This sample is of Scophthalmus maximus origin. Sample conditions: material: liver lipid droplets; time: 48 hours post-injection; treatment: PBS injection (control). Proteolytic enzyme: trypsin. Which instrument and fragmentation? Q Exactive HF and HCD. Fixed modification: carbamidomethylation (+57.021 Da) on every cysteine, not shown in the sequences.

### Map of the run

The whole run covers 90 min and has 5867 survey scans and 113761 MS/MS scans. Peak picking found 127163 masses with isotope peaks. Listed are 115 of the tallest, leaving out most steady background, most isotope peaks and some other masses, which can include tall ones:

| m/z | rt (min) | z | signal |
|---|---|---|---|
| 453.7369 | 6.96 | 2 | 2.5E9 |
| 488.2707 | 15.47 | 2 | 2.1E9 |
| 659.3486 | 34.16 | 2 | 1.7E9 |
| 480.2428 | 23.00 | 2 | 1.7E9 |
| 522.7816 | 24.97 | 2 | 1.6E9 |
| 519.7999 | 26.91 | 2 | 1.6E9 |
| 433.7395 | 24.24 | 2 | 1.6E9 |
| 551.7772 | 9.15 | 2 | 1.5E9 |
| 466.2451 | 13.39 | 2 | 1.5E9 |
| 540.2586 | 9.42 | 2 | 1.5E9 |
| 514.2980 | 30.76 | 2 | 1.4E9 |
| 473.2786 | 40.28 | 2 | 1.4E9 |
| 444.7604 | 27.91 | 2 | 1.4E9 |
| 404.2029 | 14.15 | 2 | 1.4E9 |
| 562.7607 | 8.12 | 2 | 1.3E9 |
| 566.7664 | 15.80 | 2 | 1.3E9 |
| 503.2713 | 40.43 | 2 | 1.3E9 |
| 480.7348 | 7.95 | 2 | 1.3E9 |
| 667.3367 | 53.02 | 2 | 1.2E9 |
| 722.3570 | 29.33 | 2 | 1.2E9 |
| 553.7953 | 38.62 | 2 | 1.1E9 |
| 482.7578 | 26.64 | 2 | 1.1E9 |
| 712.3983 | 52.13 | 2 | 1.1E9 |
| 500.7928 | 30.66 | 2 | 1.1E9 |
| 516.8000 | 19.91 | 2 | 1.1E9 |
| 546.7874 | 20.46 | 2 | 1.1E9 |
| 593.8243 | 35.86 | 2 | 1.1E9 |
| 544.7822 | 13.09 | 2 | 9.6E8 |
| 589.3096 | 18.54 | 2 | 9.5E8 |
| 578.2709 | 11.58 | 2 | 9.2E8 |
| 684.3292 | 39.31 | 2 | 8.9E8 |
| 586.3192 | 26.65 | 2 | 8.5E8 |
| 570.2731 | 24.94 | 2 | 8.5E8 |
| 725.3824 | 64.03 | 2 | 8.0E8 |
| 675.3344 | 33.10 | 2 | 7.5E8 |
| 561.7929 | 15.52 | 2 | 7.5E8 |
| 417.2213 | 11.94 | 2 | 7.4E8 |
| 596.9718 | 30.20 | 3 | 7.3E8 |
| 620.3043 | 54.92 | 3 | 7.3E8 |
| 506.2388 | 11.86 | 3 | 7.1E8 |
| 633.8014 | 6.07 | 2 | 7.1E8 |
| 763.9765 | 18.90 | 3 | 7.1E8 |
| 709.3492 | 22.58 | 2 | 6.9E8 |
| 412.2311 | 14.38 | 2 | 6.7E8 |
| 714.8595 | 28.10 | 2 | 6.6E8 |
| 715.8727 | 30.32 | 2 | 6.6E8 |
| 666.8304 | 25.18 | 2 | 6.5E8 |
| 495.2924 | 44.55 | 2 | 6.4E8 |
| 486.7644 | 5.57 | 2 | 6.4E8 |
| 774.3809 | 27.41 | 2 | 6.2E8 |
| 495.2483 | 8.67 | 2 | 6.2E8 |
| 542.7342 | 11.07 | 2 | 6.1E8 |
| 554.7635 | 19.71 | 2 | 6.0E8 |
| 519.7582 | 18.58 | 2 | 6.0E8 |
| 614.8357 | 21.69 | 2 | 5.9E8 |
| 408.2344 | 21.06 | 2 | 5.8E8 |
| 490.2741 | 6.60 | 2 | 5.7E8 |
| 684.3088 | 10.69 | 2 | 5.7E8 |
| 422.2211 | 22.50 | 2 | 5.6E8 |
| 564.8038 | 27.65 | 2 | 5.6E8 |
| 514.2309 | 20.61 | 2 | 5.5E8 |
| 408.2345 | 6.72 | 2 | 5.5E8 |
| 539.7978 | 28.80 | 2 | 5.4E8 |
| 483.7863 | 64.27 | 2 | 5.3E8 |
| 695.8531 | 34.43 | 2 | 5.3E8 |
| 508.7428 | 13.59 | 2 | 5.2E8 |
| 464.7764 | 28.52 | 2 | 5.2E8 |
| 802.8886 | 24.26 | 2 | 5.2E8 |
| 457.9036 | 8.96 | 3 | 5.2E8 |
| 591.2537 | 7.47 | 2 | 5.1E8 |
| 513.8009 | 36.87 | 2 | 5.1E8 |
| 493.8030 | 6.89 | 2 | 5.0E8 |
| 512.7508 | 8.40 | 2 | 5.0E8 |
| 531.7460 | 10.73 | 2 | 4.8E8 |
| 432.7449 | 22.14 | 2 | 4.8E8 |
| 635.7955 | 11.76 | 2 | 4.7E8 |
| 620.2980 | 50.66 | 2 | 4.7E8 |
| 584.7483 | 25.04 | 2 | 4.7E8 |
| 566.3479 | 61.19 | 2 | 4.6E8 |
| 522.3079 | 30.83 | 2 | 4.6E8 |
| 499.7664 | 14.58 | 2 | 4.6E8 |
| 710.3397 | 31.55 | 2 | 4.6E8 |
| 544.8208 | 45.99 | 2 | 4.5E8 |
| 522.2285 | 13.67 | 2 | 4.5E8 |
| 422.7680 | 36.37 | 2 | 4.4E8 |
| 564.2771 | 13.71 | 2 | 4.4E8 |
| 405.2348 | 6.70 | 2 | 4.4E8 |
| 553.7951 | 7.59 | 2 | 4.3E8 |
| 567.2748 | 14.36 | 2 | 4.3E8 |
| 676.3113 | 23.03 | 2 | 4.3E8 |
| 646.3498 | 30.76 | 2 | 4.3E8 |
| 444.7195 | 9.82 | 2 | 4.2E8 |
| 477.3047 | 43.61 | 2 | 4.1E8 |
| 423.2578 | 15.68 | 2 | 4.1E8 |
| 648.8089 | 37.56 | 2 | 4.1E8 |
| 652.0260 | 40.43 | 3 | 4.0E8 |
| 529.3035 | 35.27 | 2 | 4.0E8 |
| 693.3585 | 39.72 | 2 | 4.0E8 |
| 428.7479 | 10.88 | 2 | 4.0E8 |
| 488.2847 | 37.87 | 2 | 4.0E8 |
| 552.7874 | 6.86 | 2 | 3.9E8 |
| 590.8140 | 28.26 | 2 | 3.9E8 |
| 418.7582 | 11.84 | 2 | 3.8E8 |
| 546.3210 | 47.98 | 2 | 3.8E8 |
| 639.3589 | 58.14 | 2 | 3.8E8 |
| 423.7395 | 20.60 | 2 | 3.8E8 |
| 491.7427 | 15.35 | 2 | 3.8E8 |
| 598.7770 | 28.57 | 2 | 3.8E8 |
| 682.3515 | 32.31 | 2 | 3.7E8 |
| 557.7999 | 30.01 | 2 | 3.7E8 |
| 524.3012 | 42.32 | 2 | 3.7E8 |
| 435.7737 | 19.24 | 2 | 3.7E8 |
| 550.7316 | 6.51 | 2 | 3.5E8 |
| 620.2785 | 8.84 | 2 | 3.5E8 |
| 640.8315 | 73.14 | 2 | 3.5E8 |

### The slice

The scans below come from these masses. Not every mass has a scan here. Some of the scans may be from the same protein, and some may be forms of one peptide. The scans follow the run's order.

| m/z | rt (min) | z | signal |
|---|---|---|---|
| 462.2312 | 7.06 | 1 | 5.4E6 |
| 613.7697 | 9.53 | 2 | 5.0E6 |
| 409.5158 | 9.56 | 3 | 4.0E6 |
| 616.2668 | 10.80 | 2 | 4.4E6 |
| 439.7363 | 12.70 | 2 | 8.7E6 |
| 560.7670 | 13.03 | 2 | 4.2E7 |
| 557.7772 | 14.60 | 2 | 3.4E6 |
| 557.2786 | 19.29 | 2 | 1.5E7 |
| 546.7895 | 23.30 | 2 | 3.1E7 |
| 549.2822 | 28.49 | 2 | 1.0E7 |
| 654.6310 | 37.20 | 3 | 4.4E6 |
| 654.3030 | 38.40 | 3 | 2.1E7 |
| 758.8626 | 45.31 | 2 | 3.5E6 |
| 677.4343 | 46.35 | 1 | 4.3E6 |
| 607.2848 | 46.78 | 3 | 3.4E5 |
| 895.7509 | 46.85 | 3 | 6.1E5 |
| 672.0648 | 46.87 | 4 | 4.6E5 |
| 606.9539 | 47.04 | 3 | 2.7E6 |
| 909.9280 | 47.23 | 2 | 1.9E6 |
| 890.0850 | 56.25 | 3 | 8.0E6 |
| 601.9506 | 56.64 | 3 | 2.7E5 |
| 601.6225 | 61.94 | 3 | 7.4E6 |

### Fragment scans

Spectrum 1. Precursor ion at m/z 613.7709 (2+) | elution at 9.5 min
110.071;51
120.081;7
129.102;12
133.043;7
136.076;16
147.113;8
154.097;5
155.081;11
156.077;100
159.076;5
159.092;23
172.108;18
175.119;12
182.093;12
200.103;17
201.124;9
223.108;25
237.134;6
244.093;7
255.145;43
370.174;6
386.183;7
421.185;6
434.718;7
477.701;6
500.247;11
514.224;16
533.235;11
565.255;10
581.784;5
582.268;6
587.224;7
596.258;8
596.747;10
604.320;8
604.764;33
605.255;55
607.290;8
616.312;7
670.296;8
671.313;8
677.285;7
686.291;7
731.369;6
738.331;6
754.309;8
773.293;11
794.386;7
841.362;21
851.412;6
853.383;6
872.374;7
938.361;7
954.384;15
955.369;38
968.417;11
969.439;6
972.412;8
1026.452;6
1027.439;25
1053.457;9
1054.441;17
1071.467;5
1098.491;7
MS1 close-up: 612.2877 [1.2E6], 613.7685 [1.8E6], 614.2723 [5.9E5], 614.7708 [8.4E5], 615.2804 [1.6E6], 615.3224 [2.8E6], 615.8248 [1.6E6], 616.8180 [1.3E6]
Annotation: 156.077 -> y1, 255.145 -> y2, 370.174 -> y3, 533.235 -> y4, 670.296 -> y5, 841.362 -> y7, 421.185 -> y7^2+, 1027.439 -> y8, 514.224 -> y8^2+, 1098.491 -> y9, 200.103 -> b2, 386.183 -> b3, 1071.467 -> b9, 237.134 -> y2-H2O, 182.093 -> b2-H2O, 677.285 -> b6-NH3, 954.384 -> b8-H2O, 955.369 -> b8-NH3, 477.701 -> b8-H2O^2+, 1053.457 -> b9-H2O, 1054.441 -> b9-NH3, 172.108 -> a2, 604.764 -> precursor-H2O^2+, 605.255 -> precursor-NH3^2+, 110.071 -> immonium H, 136.076 -> immonium Y, 159.092 -> immonium W
Best match: QAWGNHYDVH
Certainty: 0.99
Protein: alpha-glucosidase (si, A0A8D3C296)

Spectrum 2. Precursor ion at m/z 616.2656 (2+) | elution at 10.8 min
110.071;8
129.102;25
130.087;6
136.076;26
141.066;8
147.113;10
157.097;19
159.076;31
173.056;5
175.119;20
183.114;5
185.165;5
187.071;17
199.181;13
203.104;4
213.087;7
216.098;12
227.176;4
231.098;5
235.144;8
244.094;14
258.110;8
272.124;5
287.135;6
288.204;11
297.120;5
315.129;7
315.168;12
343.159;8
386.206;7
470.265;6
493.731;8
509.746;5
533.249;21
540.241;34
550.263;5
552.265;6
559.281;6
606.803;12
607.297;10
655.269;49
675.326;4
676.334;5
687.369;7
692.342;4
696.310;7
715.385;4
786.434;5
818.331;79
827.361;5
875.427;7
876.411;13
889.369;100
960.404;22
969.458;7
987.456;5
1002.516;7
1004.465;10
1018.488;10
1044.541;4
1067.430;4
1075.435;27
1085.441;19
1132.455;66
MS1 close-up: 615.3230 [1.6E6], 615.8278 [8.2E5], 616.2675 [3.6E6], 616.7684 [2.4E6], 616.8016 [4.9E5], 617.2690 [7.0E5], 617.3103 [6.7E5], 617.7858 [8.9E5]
Annotation: 175.119 -> y1, 540.241 -> y4, 655.269 -> y5, 818.331 -> y6, 889.369 -> y7, 960.404 -> y8, 1075.435 -> y9, 1132.455 -> y10, 157.097 -> b2, 272.124 -> b3, 343.159 -> b4, 129.102 -> a2, 315.168 -> a4, 159.076 -> internal N(+0.98)A-CO, 173.056 -> internal GN(+0.98), 187.071 -> internal N(+0.98)A, 244.094 -> internal GN(+0.98)A, 258.110 -> internal N(+0.98)AA, 315.129 -> internal GN(+0.98)AA, 136.076 -> immonium Y
Best match: VGN(+0.98)AAYDSYDR
Certainty: 0.99
Protein: alpha-glucosidase (si, A0A8D3C296)

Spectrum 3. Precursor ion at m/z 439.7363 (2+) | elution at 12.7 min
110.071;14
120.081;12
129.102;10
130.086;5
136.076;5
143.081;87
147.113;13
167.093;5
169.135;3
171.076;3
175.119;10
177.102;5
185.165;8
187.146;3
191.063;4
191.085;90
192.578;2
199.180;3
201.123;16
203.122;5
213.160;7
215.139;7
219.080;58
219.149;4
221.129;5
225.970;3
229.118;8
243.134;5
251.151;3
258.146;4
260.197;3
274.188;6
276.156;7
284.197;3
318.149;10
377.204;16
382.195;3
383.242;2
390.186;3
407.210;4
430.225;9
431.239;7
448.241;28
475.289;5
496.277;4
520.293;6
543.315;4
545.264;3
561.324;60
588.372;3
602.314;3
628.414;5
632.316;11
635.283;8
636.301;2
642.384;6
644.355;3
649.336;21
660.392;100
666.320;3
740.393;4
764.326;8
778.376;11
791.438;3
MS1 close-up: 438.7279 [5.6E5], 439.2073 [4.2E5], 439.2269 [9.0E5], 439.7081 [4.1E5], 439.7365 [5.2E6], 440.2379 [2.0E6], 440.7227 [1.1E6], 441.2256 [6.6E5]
Annotation: 147.113 -> y1, 276.156 -> y2, 377.204 -> y3, 448.241 -> y4, 561.324 -> y5, 660.392 -> y6, 791.438 -> y7, 219.080 -> b2, 318.149 -> b3, 129.102 -> y1-H2O, 130.086 -> y1-NH3, 258.146 -> y2-H2O, 543.315 -> y5-H2O, 642.384 -> y6-H2O, 191.085 -> a2, 185.165 -> internal VL-CO, 213.160 -> internal VL, 284.197 -> internal VLA
Best match: SMVLATEK
Certainty: 0.99
Protein: alpha-glucosidase (si, A0A8D3C296)

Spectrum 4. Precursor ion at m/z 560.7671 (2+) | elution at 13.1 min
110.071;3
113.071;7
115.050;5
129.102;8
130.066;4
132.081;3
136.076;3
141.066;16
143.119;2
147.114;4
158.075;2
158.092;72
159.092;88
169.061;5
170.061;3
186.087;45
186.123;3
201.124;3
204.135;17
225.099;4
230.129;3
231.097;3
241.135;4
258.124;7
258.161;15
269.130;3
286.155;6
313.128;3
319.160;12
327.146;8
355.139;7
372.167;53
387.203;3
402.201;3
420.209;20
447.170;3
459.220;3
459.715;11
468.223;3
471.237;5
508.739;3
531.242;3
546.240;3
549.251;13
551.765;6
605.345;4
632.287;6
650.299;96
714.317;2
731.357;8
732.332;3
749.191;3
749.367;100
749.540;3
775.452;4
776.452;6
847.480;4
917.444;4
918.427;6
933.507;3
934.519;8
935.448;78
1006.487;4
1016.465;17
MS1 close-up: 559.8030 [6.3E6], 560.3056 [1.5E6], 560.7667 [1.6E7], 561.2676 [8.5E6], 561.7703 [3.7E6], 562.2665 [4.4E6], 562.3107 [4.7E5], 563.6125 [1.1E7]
Annotation: 147.114 -> y1, 204.135 -> y2, 319.160 -> y3, 420.209 -> y4, 549.251 -> y5, 650.299 -> y6, 749.367 -> y7, 935.448 -> y8, 468.223 -> y8^2+, 1006.487 -> y9, 186.087 -> b2, 372.167 -> b3, 471.237 -> b4, 129.102 -> y1-H2O, 186.123 -> y2-H2O, 402.201 -> y4-H2O, 531.242 -> y5-H2O, 632.287 -> y6-H2O, 731.357 -> y7-H2O, 917.444 -> y8-H2O, 918.427 -> y8-NH3, 459.220 -> y8-H2O^2+, 459.715 -> y8-NH3^2+, 169.061 -> b2-NH3, 355.139 -> b3-NH3, 158.092 -> a2, 551.765 -> precursor-H2O^2+, 201.124 -> internal VT, 230.129 -> internal AW-CO, 231.097 -> internal TE, 258.124 -> internal AW, 258.161 -> internal WV-CO, 286.155 -> internal WV, 387.203 -> internal WVT, 447.170 -> internal TETD, 159.092 -> immonium W
Best match: NAWVTETDGK
Certainty: 0.99
Protein: alpha-glucosidase (si, A0A8D3C296)

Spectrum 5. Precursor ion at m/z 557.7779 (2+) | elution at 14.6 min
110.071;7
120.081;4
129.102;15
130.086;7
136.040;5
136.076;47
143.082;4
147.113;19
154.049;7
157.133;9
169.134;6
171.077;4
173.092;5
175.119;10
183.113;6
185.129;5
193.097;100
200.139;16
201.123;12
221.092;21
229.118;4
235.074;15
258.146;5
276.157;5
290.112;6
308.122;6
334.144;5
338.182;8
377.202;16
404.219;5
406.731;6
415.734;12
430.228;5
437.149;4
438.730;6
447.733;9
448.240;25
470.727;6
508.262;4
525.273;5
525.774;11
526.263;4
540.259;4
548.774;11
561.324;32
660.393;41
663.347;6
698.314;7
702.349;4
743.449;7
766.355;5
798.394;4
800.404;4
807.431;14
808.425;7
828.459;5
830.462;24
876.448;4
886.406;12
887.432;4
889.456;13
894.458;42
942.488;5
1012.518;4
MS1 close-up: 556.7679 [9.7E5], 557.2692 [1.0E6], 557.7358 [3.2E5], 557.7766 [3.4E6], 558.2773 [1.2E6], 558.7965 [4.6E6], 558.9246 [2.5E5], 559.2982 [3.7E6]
Relative to scan 3, this peptide measures about 236.08 Da heavier. Shared peaks include scan 3's y1, y2, y3, y4, y5 and y6.
Annotation: 147.113 -> y1, 276.157 -> y2, 377.202 -> y3, 448.240 -> y4, 561.324 -> y5, 660.393 -> y6, 807.431 -> y7, 404.219 -> y7^2+, 894.458 -> y8, 447.733 -> y8^2+, 221.092 -> b2, 308.122 -> b3, 129.102 -> y1-H2O, 130.086 -> y1-NH3, 258.146 -> y2-H2O, 430.228 -> y4-H2O, 830.462 -> y8-CH4SO, 876.448 -> y8-H2O, 415.734 -> y8-CH4SO^2+, 438.730 -> y8-H2O^2+, 290.112 -> b3-H2O, 437.149 -> b4-H2O, 193.097 -> a2, 525.774 -> precursor-CH4SO^2+, 548.774 -> precursor-H2O^2+, 157.133 -> internal LA-CO, 173.092 -> internal AT, 185.129 -> internal LA, 235.074 -> internal SM(+15.99), 334.144 -> internal SM(+15.99)V, 136.076 -> immonium Y
Best match: GYSM(+15.99)VLATEK
Certainty: 0.99
Protein: alpha-glucosidase (si, A0A8D3C296)

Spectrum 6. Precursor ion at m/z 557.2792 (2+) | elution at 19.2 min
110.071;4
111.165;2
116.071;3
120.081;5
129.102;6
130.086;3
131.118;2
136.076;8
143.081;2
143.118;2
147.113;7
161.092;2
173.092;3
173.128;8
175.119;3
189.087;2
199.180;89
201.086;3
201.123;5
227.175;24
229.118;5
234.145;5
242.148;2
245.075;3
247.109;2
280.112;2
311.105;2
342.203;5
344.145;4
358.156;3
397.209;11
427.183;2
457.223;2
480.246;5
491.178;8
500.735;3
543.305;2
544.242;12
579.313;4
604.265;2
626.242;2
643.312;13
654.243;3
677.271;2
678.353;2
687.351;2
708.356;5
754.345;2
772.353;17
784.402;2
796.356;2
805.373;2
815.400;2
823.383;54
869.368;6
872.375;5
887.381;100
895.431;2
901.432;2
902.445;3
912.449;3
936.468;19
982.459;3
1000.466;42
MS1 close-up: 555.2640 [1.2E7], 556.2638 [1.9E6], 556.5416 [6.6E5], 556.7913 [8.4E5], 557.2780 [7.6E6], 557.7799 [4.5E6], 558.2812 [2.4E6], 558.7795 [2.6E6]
Annotation: 147.113 -> y1, 234.145 -> y2, 397.209 -> y3, 544.242 -> y4, 643.312 -> y5, 772.353 -> y6, 887.381 -> y7, 1000.466 -> y8, 500.735 -> y8^2+, 227.175 -> b2, 342.203 -> b3, 129.102 -> y1-H2O, 130.086 -> y1-NH3, 480.246 -> y4-CH4SO, 579.313 -> y5-CH4SO, 708.356 -> y6-CH4SO, 754.345 -> y6-H2O, 823.383 -> y7-CH4SO, 869.368 -> y7-H2O, 936.468 -> y8-CH4SO, 982.459 -> y8-H2O, 199.180 -> a2, 201.123 -> internal LD-CO, 229.118 -> internal LD, 245.075 -> internal DE, 247.109 -> internal VM(+15.99), 311.105 -> internal M(+15.99)Y, 344.145 -> internal DEV, 491.178 -> internal DEVM(+15.99), 136.076 -> immonium Y
Best match: ILDEVM(+15.99)YSK
Certainty: 0.99
Protein: alpha-glucosidase (si, A0A8D3C296)

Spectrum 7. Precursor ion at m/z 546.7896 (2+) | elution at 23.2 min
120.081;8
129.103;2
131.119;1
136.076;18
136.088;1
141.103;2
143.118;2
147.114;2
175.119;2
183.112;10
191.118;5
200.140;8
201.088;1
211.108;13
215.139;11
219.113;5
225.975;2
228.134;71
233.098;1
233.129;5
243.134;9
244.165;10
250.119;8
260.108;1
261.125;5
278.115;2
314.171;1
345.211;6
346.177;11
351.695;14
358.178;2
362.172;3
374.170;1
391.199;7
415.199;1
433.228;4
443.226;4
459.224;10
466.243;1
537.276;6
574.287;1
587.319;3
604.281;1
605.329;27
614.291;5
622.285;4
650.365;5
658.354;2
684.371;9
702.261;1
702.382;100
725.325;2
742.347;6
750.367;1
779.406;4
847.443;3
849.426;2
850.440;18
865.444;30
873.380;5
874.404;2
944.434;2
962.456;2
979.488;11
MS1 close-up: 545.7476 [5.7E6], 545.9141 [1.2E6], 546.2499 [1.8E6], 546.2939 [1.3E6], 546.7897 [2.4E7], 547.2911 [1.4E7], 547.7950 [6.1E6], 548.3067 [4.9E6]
Annotation: 147.114 -> y1, 244.165 -> y2, 345.211 -> y3, 605.329 -> y5, 702.382 -> y6, 351.695 -> y6^2+, 865.444 -> y7, 433.228 -> y7^2+, 979.488 -> y8, 228.134 -> b2, 391.199 -> b3, 129.103 -> y1-H2O, 587.319 -> y5-H2O, 684.371 -> y6-H2O, 847.443 -> y7-H2O, 962.456 -> y8-NH3, 211.108 -> b2-NH3, 374.170 -> b3-NH3, 200.140 -> a2, 233.129 -> internal YP-CO, 250.119 -> internal NY-CO, 261.125 -> internal YP, 278.115 -> internal NY, 358.178 -> internal YPP, 362.172 -> internal PYT, 459.224 -> internal PPYT, 136.076 -> immonium Y
Best match: LNYPPYTPK
Certainty: 0.99
Protein: alpha-glucosidase (si, A0A8D3C296)
Probable second peptide in the scan: LEAEIAQYR/2 at m/z 546.79, with 175.119 -> y1, 243.134 -> b2, 314.171 -> b3, 466.243 -> y3, 537.276 -> y4, 650.365 -> y5, 779.406 -> y6, 850.440 -> y7

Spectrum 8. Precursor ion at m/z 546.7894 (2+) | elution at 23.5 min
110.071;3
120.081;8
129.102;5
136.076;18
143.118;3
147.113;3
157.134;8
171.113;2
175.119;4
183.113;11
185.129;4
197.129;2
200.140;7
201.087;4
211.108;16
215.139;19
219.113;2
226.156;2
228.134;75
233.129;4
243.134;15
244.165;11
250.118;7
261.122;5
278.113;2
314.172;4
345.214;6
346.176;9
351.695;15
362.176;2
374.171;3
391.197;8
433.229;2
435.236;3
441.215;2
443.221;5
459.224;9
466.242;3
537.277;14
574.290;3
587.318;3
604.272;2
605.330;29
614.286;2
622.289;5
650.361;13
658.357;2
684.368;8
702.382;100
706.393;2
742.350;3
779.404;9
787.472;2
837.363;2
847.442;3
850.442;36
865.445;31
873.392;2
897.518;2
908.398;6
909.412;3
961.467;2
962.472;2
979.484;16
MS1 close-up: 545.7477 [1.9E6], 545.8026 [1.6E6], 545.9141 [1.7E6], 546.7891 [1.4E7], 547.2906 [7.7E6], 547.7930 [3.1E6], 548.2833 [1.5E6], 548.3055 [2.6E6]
Same precursor as scan 7 and at about the same time. Shared peaks include that scan's y2, y3, y5, y6, y6^2+, y7, y7^2+ and y8.
Annotation: 147.113 -> y1, 244.165 -> y2, 345.214 -> y3, 605.330 -> y5, 702.382 -> y6, 351.695 -> y6^2+, 865.445 -> y7, 433.229 -> y7^2+, 979.484 -> y8, 228.134 -> b2, 391.197 -> b3, 129.102 -> y1-H2O, 226.156 -> y2-H2O, 587.318 -> y5-H2O, 684.368 -> y6-H2O, 847.442 -> y7-H2O, 211.108 -> b2-NH3, 374.171 -> b3-NH3, 200.140 -> a2, 233.129 -> internal YP-CO, 250.118 -> internal NY-CO, 261.122 -> internal YP, 278.113 -> internal NY, 459.224 -> internal PPYT, 136.076 -> immonium Y
Best match: LNYPPYTPK
Certainty: 0.99
Protein: alpha-glucosidase (si, A0A8D3C296)
Probable second peptide in the scan: LEAEIAQYR/2 at m/z 546.79, with 175.119 -> y1, 243.134 -> b2, 314.172 -> b3, 466.242 -> y3, 537.277 -> y4, 650.361 -> y5, 779.404 -> y6, 850.442 -> y7

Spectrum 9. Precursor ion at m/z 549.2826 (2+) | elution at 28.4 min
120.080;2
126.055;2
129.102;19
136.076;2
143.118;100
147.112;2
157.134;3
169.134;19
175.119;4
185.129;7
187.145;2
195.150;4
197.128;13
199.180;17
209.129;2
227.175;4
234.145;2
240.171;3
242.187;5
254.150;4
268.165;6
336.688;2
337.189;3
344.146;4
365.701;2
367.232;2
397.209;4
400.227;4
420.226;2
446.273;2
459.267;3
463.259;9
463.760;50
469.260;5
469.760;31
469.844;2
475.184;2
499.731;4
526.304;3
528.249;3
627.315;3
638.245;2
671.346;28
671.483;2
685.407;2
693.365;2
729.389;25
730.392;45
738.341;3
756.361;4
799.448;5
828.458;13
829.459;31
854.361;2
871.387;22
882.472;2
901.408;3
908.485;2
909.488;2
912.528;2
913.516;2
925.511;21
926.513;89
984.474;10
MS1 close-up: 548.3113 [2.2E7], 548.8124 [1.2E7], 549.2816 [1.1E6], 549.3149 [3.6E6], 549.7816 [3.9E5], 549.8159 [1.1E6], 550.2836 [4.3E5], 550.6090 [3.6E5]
Relative to scan 6, this peptide measures about 15.99 Da lighter. The peaks in common include scan 6's b2, y1, y2 and y3. Moved by the same mass: scan 6's y4 to 528.249, y5 to 627.315, y6 to 756.361, y7 to 871.387, y8 to 984.474.
Annotation: 147.112 -> y1, 234.145 -> y2, 397.209 -> y3, 528.249 -> y4, 627.315 -> y5, 756.361 -> y6, 871.387 -> y7, 984.474 -> y8, 227.175 -> b2, 129.102 -> y1-H2O, 854.361 -> y7-NH3, 199.180 -> a2, 136.076 -> immonium Y
Best match: ILDEVMYSK
Certainty: 0.90
Protein: alpha-glucosidase (si, A0A8D3C296)

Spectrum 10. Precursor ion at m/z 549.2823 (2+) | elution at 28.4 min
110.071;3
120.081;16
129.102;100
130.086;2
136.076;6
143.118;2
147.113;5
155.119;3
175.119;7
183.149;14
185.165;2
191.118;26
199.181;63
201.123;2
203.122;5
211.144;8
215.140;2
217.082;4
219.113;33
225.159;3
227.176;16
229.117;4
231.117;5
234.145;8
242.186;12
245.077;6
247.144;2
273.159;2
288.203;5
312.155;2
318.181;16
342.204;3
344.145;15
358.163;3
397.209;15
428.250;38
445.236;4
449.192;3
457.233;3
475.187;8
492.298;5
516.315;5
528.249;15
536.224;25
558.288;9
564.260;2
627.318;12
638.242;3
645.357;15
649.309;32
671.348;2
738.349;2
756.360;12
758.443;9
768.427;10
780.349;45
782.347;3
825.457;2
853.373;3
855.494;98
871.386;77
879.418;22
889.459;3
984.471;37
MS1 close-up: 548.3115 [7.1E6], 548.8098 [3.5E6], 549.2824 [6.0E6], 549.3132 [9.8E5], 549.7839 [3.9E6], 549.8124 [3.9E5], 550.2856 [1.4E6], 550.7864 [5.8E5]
Same precursor as scan 9 and at about the same time. Recurring here: scan 9's y1, y2, y3, y4, y5, y6, y7 and y8.
Annotation: 147.113 -> y1, 234.145 -> y2, 397.209 -> y3, 528.249 -> y4, 627.318 -> y5, 756.360 -> y6, 871.386 -> y7, 984.471 -> y8, 227.176 -> b2, 342.204 -> b3, 129.102 -> y1-H2O, 130.086 -> y1-NH3, 738.349 -> y6-H2O, 853.373 -> y7-H2O, 199.181 -> a2, 344.145 -> internal DEV, 358.163 -> internal LDE, 457.233 -> internal LDEV, 475.187 -> internal DEVM, 136.076 -> immonium Y
Best match: ILDEVMYSK
Certainty: 0.99
Protein: alpha-glucosidase (si, A0A8D3C296)

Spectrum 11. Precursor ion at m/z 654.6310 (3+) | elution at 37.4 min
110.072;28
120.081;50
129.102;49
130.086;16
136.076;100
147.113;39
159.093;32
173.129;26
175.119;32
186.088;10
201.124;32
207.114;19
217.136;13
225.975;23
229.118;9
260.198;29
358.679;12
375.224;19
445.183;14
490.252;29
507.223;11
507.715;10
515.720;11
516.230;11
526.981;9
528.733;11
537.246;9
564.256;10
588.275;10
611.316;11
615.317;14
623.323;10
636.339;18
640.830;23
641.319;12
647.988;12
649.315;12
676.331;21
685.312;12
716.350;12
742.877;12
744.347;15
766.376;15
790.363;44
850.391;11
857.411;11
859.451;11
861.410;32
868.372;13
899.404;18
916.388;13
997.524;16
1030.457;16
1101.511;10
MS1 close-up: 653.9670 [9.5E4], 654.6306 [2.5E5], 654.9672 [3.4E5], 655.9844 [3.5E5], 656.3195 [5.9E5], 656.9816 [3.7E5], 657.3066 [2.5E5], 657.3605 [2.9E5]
Annotation: 147.113 -> y1, 260.198 -> y2, 375.224 -> y3, 490.252 -> y4, 676.331 -> y5, 790.363 -> y6, 861.410 -> y7, 445.183 -> b4, 744.347 -> b6, 916.388 -> b8, 515.720 -> b9^2+, 129.102 -> y1-H2O, 130.086 -> y1-NH3, 716.350 -> a6, 186.088 -> internal NA, 201.124 -> internal DI-CO, 229.118 -> internal DI, 110.072 -> immonium H, 136.076 -> immonium Y, 159.093 -> immonium W
Best match: YSGHWLGDNAANWN(+0.98)DIK
Certainty: 0.99
Protein: alpha-glucosidase (si, A0A8D3C296)

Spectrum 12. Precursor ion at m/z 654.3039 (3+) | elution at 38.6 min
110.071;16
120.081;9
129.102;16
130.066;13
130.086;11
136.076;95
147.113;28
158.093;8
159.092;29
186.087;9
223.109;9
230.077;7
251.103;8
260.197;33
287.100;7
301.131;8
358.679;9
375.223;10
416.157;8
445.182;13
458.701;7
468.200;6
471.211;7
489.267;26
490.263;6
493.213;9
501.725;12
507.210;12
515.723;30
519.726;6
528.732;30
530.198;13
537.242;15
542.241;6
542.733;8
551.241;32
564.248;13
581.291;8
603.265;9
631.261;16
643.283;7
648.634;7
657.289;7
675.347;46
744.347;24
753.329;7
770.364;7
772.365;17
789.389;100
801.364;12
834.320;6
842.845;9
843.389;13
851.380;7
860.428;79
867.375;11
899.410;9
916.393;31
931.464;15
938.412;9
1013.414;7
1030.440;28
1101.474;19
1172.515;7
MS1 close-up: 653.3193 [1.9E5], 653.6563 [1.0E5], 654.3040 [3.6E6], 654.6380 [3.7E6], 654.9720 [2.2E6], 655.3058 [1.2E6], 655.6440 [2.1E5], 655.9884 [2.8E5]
Compared with scan 11, this peptide measures about 0.98 Da lighter. Shared peaks include that scan's b4, b6, b8, b9^2+, y1, y2 and y3. Shifted by that mass: scan 11's y4 to 489.267, y5 to 675.347, y6 to 789.389, y7 to 860.428.
Annotation: 147.113 -> y1, 260.197 -> y2, 375.223 -> y3, 489.267 -> y4, 675.347 -> y5, 789.389 -> y6, 860.428 -> y7, 931.464 -> y8, 251.103 -> b2, 445.182 -> b4, 631.261 -> b5, 744.347 -> b6, 801.364 -> b7, 916.393 -> b8, 458.701 -> b8^2+, 1030.440 -> b9, 515.723 -> b9^2+, 1101.474 -> b10, 551.241 -> b10^2+, 1172.515 -> b11, 129.102 -> y1-H2O, 130.086 -> y1-NH3, 772.365 -> y6-NH3, 1013.414 -> b9-NH3, 507.210 -> b9-NH3^2+, 542.241 -> b10-H2O^2+, 542.733 -> b10-NH3^2+, 842.845 -> b15-NH3^2+, 223.109 -> a2, 603.265 -> a5, 648.634 -> precursor-NH3^3+, 158.093 -> internal NA-CO, 186.087 -> internal NA, 230.077 -> internal DN, 287.100 -> internal GDN, 301.131 -> internal NW, 416.157 -> internal WND, 468.200 -> internal SGHW, 530.198 -> internal NWND, 110.071 -> immonium H, 136.076 -> immonium Y, 159.092 -> immonium W
Best match: YSGHWLGDNAANWNDIK
Certainty: 0.99
Protein: alpha-glucosidase (si, A0A8D3C296)

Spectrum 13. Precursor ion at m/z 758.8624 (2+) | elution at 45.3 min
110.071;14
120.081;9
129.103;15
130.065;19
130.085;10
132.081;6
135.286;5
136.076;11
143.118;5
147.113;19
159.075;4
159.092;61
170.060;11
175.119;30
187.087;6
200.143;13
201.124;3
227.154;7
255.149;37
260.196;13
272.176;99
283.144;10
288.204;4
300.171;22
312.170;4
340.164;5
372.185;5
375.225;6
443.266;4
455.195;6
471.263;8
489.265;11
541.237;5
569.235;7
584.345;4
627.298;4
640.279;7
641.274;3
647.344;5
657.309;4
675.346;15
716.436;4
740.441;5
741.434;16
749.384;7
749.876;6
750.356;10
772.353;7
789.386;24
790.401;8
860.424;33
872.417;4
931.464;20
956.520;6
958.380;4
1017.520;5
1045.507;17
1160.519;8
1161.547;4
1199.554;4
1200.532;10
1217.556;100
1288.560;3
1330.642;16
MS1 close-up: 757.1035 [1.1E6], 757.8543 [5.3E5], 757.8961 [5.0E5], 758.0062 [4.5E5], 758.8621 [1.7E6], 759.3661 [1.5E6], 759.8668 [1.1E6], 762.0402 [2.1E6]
Against scan 12, this peptide measures about 444.18 Da lighter. Recurring here: that scan's y1, y2, y3, y4, y5, y6, y7 and y8. Shifted by that mass: that scan's b6 to 300.171 (b2 here), b10 to 657.309 (b6 here).
Annotation: 147.113 -> y1, 260.196 -> y2, 375.225 -> y3, 489.265 -> y4, 675.346 -> y5, 789.386 -> y6, 860.424 -> y7, 931.464 -> y8, 1045.507 -> y9, 1160.519 -> y10, 1217.556 -> y11, 1330.642 -> y12, 300.171 -> b2, 657.309 -> b6, 129.103 -> y1-H2O, 130.085 -> y1-NH3, 471.263 -> y4-H2O, 772.353 -> y6-NH3, 1199.554 -> y11-H2O, 1200.532 -> y11-NH3, 569.235 -> b5-NH3, 640.279 -> b6-NH3, 272.176 -> a2, 750.356 -> precursor-NH3^2+, 159.092 -> immonium W
Best match: WLGDNAANWNDIK
Certainty: 0.99
Protein: alpha-glucosidase (si, A0A8D3C296)

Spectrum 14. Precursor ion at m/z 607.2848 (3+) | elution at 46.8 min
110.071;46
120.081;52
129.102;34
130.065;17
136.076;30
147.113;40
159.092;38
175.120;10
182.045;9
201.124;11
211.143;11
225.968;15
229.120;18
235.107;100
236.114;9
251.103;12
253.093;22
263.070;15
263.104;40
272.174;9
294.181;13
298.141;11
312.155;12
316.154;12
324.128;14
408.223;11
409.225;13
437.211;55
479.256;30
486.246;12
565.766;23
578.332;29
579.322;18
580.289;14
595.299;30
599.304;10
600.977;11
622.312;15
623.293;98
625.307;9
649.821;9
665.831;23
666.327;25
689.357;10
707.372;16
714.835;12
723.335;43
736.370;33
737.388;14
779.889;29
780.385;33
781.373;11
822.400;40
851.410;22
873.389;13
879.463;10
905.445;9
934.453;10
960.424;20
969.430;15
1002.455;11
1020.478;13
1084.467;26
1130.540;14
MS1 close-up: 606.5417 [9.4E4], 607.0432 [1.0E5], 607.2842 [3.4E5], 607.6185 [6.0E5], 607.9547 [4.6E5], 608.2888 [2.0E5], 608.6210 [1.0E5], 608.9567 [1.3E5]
Annotation: 147.113 -> y1, 294.181 -> y2, 408.223 -> y3, 479.256 -> y4, 578.332 -> y5, 707.372 -> y6, 822.400 -> y7, 969.430 -> y8, 1084.467 -> y9, 253.093 -> b2, 324.128 -> b3, 437.211 -> b4, 623.293 -> b5, 312.155 -> b5^2+, 736.370 -> b6, 851.410 -> b7, 129.102 -> y1-H2O, 689.357 -> y6-H2O, 595.299 -> a5, 201.124 -> internal ID-CO, 229.120 -> internal ID, 263.070 -> internal DM(+15.99), 110.071 -> immonium H, 120.081 -> immonium F, 159.092 -> immonium W
Best match: HDALWIDM(+15.99)N(+0.98)EVANFK
Certainty: 0.99
Protein: alpha-glucosidase (si, A0A8D3C296)

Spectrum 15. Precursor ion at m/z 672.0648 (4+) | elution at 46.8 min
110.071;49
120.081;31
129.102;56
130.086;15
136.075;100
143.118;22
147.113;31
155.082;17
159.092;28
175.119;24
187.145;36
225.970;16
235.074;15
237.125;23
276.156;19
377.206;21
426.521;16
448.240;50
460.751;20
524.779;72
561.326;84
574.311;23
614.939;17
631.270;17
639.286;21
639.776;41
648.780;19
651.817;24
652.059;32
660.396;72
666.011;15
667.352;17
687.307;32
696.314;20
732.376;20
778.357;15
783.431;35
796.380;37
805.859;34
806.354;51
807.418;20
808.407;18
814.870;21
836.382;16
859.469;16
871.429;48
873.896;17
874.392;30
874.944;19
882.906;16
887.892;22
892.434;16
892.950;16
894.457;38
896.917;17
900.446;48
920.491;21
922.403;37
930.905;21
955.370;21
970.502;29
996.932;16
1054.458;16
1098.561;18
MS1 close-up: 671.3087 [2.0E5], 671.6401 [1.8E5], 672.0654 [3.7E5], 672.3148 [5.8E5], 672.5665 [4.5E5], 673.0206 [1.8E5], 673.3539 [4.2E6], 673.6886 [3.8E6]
Compared with scan 5, the neutral mass is about 1570.69 Da heavier. Recurring here: that scan's y1, y2, y3, y4, y5, y6, y7 and y8.
Annotation: 147.113 -> y1, 276.156 -> y2, 377.206 -> y3, 448.240 -> y4, 561.326 -> y5, 660.396 -> y6, 807.418 -> y7, 894.457 -> y8, 814.870 -> b14^2+, 129.102 -> y1-H2O, 130.086 -> y1-NH3, 955.370 -> b8-NH3, 1054.458 -> b9-NH3, 639.286 -> b11-H2O^2+, 639.776 -> b11-NH3^2+, 696.314 -> b12-NH3^2+, 805.859 -> b14-H2O^2+, 806.354 -> b14-NH3^2+, 887.892 -> b15-NH3^2+, 930.905 -> b16-H2O^2+, 235.074 -> internal SM(+15.99), 110.071 -> immonium H, 136.075 -> immonium Y, 159.092 -> immonium W
Best match: QAWGNHYDVHSLYGYSM(+15.99)VLATEK
Certainty: 0.90
Protein: alpha-glucosidase (si, A0A8D3C296)

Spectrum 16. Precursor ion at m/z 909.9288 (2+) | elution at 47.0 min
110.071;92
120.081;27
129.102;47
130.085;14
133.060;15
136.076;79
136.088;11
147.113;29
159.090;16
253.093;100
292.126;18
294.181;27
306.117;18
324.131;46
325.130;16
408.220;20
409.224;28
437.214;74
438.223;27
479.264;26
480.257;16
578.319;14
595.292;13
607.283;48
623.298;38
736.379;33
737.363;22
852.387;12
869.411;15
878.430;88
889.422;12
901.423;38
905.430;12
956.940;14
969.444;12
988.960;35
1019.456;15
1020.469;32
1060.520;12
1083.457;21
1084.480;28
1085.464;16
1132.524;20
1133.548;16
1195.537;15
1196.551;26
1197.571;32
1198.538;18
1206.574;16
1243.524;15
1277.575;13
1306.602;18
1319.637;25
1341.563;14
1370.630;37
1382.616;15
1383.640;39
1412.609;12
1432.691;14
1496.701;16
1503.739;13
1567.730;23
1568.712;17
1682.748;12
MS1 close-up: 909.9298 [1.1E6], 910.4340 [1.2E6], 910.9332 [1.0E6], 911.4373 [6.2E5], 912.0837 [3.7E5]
Against scan 14, this peptide measures about 0.99 Da lighter. The peaks in common include scan 14's b4, b5, b6, y1, y2, y3, y4 and y5. Shifted by that mass: that scan's y9 to 1083.457.
Annotation: 147.113 -> y1, 294.181 -> y2, 408.220 -> y3, 479.264 -> y4, 578.319 -> y5, 1083.457 -> y9, 1196.551 -> y10, 1382.616 -> y11, 253.093 -> b2, 324.131 -> b3, 437.214 -> b4, 623.298 -> b5, 736.379 -> b6, 129.102 -> y1-H2O, 130.085 -> y1-NH3, 306.117 -> b3-H2O, 901.423 -> precursor-NH3^2+, 110.071 -> immonium H, 120.081 -> immonium F, 159.090 -> immonium W
Best match: HDALWIDM(+15.99)NEVANFK
Certainty: 0.99
Protein: alpha-glucosidase (si, A0A8D3C296)

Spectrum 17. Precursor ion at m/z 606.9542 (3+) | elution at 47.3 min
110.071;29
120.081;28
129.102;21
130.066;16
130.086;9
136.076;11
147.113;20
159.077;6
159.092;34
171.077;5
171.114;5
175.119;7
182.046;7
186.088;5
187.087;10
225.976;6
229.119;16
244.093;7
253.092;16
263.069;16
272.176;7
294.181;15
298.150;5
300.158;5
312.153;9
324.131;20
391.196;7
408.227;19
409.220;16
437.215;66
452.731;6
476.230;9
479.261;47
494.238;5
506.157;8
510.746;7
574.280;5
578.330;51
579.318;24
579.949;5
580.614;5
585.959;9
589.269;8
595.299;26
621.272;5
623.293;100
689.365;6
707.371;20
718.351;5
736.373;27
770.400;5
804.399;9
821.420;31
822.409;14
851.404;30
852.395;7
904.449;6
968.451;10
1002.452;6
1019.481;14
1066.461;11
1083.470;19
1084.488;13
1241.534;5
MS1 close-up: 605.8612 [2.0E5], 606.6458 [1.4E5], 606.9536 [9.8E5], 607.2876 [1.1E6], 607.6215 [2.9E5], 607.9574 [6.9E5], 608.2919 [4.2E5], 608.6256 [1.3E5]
Same neutral mass as scan 16, at another charge and at about the same time. Recurring here: scan 16's b5, b6, y1, y2, y3, y4, y5 and y9.
Annotation: 147.113 -> y1, 294.181 -> y2, 408.227 -> y3, 479.261 -> y4, 578.330 -> y5, 707.371 -> y6, 821.420 -> y7, 968.451 -> y8, 1083.470 -> y9, 253.092 -> b2, 324.131 -> b3, 437.215 -> b4, 623.293 -> b5, 312.153 -> b5^2+, 736.373 -> b6, 851.404 -> b7, 1241.534 -> b10, 621.272 -> b10^2+, 129.102 -> y1-H2O, 130.086 -> y1-NH3, 391.196 -> y3-NH3, 689.365 -> y6-H2O, 804.399 -> y7-NH3, 904.449 -> y8-CH4SO, 1019.481 -> y9-CH4SO, 1066.461 -> y9-NH3, 409.220 -> a4, 595.299 -> a5, 171.114 -> internal VA, 186.088 -> internal AN, 229.119 -> internal ID, 244.093 -> internal NE, 263.069 -> internal DM(+15.99), 300.158 -> internal DAL, 506.157 -> internal DM(+15.99)NE, 110.071 -> immonium H, 120.081 -> immonium F, 159.092 -> immonium W
Best match: HDALWIDM(+15.99)NEVANFK
Certainty: 0.99
Protein: alpha-glucosidase (si, A0A8D3C296)

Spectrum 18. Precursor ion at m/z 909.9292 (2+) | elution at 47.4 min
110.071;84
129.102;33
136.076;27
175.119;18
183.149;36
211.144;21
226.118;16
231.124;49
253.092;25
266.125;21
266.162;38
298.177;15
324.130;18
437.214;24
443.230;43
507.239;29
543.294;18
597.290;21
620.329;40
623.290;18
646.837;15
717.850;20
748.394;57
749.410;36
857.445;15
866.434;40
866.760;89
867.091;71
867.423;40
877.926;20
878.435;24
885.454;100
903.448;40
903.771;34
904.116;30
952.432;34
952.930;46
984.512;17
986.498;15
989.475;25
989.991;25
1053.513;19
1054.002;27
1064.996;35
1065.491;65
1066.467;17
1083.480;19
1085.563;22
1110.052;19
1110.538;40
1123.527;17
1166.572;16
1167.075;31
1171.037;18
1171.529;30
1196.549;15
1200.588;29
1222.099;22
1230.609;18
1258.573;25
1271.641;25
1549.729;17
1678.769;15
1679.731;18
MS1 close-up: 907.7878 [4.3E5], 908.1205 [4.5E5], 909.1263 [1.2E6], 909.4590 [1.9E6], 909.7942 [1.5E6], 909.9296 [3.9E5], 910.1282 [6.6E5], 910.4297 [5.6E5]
Same precursor as scan 16 and at about the same time. Shared peaks include scan 16's b2, b3, b4, b5, y9 and y10.
Annotation: 1083.480 -> y9, 1196.549 -> y10, 253.092 -> b2, 324.130 -> b3, 437.214 -> b4, 623.290 -> b5, 129.102 -> y1-H2O, 1066.467 -> y9-NH3, 1549.729 -> y13-NH3, 877.926 -> precursor-CH4SO^2+, 110.071 -> immonium H, 878.435 -> precursor-CH4SO^2+ isotope
Best match: HDALWIDM(+15.99)NEVANFK
Certainty: 0.90
Protein: alpha-glucosidase (si, A0A8D3C296)
Probable second peptide in the scan: KHQILEQAVEDYADTVHQLSGTSR/3 at m/z 909.13, with 175.119 -> y1, 266.162 -> b2, 748.394 -> y7, 885.454 -> y8, 1085.563 -> y10, 1200.588 -> y11, 1678.769 -> y15

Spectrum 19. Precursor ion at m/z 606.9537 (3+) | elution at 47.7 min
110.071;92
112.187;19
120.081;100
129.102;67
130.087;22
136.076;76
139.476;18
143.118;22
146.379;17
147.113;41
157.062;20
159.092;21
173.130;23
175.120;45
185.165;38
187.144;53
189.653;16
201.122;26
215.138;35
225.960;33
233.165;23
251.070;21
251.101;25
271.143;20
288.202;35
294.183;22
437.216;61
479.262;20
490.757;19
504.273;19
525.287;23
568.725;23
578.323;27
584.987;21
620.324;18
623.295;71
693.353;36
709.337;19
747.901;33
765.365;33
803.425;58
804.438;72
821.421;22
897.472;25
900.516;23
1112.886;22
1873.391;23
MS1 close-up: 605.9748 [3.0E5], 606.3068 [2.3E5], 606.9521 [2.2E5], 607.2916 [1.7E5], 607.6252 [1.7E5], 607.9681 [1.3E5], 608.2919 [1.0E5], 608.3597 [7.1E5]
Same precursor as scan 17 and at about the same time. Shared peaks include that scan's b4, b5, y1, y2, y4, y5 and y7.
Annotation: 147.113 -> y1, 294.183 -> y2, 479.262 -> y4, 578.323 -> y5, 821.421 -> y7, 437.216 -> b4, 623.295 -> b5, 129.102 -> y1-H2O, 130.087 -> y1-NH3, 110.071 -> immonium H, 120.081 -> immonium F, 159.092 -> immonium W
Best match: HDALWIDM(+15.99)NEVANFK
Certainty: 0.99
Protein: alpha-glucosidase (si, A0A8D3C296)

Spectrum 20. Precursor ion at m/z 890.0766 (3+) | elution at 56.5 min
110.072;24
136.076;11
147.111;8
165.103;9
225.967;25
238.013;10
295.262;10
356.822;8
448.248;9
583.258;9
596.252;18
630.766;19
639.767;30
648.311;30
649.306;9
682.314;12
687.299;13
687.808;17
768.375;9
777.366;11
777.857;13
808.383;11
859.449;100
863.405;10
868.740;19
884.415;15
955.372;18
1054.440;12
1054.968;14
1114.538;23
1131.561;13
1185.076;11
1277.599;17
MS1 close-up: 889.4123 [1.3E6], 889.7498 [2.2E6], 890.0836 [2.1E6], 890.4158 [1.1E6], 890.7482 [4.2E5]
Annotation: 147.111 -> y1, 448.248 -> y4, 1114.538 -> y10, 1277.599 -> y11, 955.372 -> b8, 1054.440 -> b9, 596.252 -> b10^2+, 639.767 -> b11^2+, 777.857 -> b13^2+, 630.766 -> b11-H2O^2+, 687.299 -> b12-H2O^2+, 687.808 -> b12-NH3^2+, 868.740 -> precursor-CH4SO^3+, 884.415 -> precursor-NH3^3+, 110.072 -> immonium H, 136.076 -> immonium Y
Best match: (-17.03)-QAWGNHYDVHSLYGYSM(+15.99)VLATEK
Certainty: 0.90
Protein: alpha-glucosidase (si, A0A8D3C296)

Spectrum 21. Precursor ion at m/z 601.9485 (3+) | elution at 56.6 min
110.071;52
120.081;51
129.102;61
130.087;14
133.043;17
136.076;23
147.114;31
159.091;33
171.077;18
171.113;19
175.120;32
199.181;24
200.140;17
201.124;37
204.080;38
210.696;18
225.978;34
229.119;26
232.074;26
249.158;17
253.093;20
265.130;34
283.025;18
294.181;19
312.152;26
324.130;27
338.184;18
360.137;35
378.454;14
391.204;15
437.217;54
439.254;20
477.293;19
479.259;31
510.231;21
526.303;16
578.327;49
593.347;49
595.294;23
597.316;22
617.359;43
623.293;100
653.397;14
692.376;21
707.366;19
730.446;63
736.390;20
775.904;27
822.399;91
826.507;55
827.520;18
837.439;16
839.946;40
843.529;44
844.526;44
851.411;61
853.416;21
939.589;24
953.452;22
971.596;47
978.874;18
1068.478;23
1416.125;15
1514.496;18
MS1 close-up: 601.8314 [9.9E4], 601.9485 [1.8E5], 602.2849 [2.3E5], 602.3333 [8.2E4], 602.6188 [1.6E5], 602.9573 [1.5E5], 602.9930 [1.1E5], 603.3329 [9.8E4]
Relative to scan 14, the neutral mass is about 16.01 Da lighter. The peaks in common include that scan's b5^2+, b7, y1, y2, y4, y5, y6 and y7. Shifted by that mass: scan 14's y9 to 1068.478.
Annotation: 147.114 -> y1, 294.181 -> y2, 479.259 -> y4, 578.327 -> y5, 707.366 -> y6, 822.399 -> y7, 953.452 -> y8, 1068.478 -> y9, 253.093 -> b2, 324.130 -> b3, 437.217 -> b4, 623.293 -> b5, 312.152 -> b5^2+, 736.390 -> b6, 851.411 -> b7, 129.102 -> y1-H2O, 130.087 -> y1-NH3, 391.204 -> y3-NH3, 110.071 -> immonium H, 120.081 -> immonium F, 159.091 -> immonium W
Best match: HDALWIDMN(+0.98)EVANFK
Certainty: 0.99
Protein: alpha-glucosidase (si, A0A8D3C296)

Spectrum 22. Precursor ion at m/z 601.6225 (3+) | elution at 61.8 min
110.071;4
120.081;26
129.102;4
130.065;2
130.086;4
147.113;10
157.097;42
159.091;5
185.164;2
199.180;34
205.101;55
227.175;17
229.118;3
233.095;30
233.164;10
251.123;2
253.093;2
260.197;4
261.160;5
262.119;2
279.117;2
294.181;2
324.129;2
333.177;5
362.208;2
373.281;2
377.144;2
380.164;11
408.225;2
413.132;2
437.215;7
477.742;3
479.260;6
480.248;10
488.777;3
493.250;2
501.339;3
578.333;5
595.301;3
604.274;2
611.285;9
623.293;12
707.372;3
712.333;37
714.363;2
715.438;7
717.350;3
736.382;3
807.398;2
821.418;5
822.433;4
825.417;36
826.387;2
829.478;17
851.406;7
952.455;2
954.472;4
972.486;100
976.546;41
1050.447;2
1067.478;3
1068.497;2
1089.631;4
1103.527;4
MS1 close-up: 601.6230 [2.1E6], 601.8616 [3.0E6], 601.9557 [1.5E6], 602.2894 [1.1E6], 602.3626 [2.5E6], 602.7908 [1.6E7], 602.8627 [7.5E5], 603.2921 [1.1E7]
Compared with scan 21, the neutral mass is about 0.98 Da lighter. Shared peaks include that scan's b5, b6, b7, y1, y2, y4, y5 and y6. Moved by the same mass: scan 21's y7 to 821.418, y8 to 952.455, y9 to 1067.478.
Annotation: 147.113 -> y1, 294.181 -> y2, 408.225 -> y3, 479.260 -> y4, 578.333 -> y5, 707.372 -> y6, 821.418 -> y7, 952.455 -> y8, 1067.478 -> y9, 253.093 -> b2, 324.129 -> b3, 437.215 -> b4, 623.293 -> b5, 736.382 -> b6, 851.406 -> b7, 129.102 -> y1-H2O, 130.086 -> y1-NH3, 1050.447 -> y9-NH3, 595.301 -> a5, 110.071 -> immonium H, 120.081 -> immonium F, 159.091 -> immonium W
Best match: HDALWIDMNEVANFK
Certainty: 0.99
Protein: alpha-glucosidase (si, A0A8D3C296)

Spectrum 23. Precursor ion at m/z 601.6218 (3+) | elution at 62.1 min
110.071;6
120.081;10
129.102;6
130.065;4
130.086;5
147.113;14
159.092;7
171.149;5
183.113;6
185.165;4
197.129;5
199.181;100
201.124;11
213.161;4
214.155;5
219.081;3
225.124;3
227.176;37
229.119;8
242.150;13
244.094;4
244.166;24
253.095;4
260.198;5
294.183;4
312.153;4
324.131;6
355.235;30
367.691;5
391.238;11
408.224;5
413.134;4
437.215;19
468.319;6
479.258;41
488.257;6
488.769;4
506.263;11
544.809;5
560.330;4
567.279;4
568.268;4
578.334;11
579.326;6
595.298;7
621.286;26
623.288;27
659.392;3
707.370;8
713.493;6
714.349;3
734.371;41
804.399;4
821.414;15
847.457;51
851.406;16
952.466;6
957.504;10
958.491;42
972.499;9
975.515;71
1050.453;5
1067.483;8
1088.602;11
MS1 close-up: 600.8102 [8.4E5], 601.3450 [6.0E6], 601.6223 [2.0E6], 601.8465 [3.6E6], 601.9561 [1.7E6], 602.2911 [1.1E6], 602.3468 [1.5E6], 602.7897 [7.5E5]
Same precursor as scan 22 and at about the same time. The peaks in common include that scan's y2, y3, y4, y5, y6, y7, y8 and y9.
Annotation: 147.113 -> y1, 294.183 -> y2, 408.224 -> y3, 479.258 -> y4, 578.334 -> y5, 707.370 -> y6, 821.414 -> y7, 952.466 -> y8, 1067.483 -> y9, 253.095 -> b2, 324.131 -> b3, 437.215 -> b4, 623.288 -> b5, 312.153 -> b5^2+, 851.406 -> b7, 129.102 -> y1-H2O, 130.086 -> y1-NH3, 804.399 -> y7-NH3, 1050.453 -> y9-NH3, 595.298 -> a5, 110.071 -> immonium H, 120.081 -> immonium F, 159.092 -> immonium W
Best match: HDALWIDMNEVANFK
Certainty: 0.99
Protein: alpha-glucosidase (si, A0A8D3C296)
Probable second peptide in the scan: IIQLLDDFPK/2 at m/z 601.35, with 227.176 -> b2, 244.166 -> y2, 355.235 -> b3, 468.319 -> b4, 506.263 -> y4, 621.286 -> y5, 734.371 -> y6, 847.457 -> y7, 975.515 -> y8, 1088.602 -> y9

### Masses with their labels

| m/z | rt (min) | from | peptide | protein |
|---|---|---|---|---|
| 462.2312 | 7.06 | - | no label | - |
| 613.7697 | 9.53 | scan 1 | QAWGNHYDVH | alpha-glucosidase (A0A8D3C296) |
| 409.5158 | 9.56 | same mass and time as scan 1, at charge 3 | QAWGNHYDVH | alpha-glucosidase (A0A8D3C296) |
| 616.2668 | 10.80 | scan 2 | VGN(+0.98)AAYDSYDR | alpha-glucosidase (A0A8D3C296) |
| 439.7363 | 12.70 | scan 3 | SMVLATEK | alpha-glucosidase (A0A8D3C296) |
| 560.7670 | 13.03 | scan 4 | NAWVTETDGK | alpha-glucosidase (A0A8D3C296) |
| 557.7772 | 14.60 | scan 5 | GYSM(+15.99)VLATEK | alpha-glucosidase (A0A8D3C296) |
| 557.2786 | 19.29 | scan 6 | ILDEVM(+15.99)YSK | alpha-glucosidase (A0A8D3C296) |
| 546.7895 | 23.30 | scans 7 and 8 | LNYPPYTPK | alpha-glucosidase (A0A8D3C296) |
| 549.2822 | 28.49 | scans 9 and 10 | ILDEVMYSK | alpha-glucosidase (A0A8D3C296) |
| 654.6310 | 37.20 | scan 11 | YSGHWLGDNAANWN(+0.98)DIK | alpha-glucosidase (A0A8D3C296) |
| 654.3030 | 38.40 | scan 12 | YSGHWLGDNAANWNDIK | alpha-glucosidase (A0A8D3C296) |
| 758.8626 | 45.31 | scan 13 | WLGDNAANWNDIK | alpha-glucosidase (A0A8D3C296) |
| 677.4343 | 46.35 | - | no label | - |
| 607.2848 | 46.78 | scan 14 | HDALWIDM(+15.99)N(+0.98)EVANFK | alpha-glucosidase (A0A8D3C296) |
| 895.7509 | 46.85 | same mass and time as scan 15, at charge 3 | QAWGNHYDVHSLYGYSM(+15.99)VLATEK | alpha-glucosidase (A0A8D3C296) |
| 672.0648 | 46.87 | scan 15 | QAWGNHYDVHSLYGYSM(+15.99)VLATEK | alpha-glucosidase (A0A8D3C296) |
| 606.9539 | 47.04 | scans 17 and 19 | HDALWIDM(+15.99)NEVANFK | alpha-glucosidase (A0A8D3C296) |
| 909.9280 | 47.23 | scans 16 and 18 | HDALWIDM(+15.99)NEVANFK | alpha-glucosidase (A0A8D3C296) |
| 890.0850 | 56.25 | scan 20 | (-17.03)-QAWGNHYDVHSLYGYSM(+15.99)VLATEK | alpha-glucosidase (A0A8D3C296) |
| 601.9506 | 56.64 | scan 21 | HDALWIDMN(+0.98)EVANFK | alpha-glucosidase (A0A8D3C296) |
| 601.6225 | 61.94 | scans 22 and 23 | HDALWIDMNEVANFK | alpha-glucosidase (A0A8D3C296) |

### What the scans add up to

- Scans 1, 2, 3, 4, 5, 6, 7, 8, 9, 10, 11, 12, 13, 14, 15, 16, 17, 18, 19, 20, 21, 22 and 23: 11 peptides of alpha-glucosidase (si, A0A8D3C296). These scans cover residues 422-432, 437-446, 485-499, 511-528, 536-558 and 583-599 of its 1825 residues.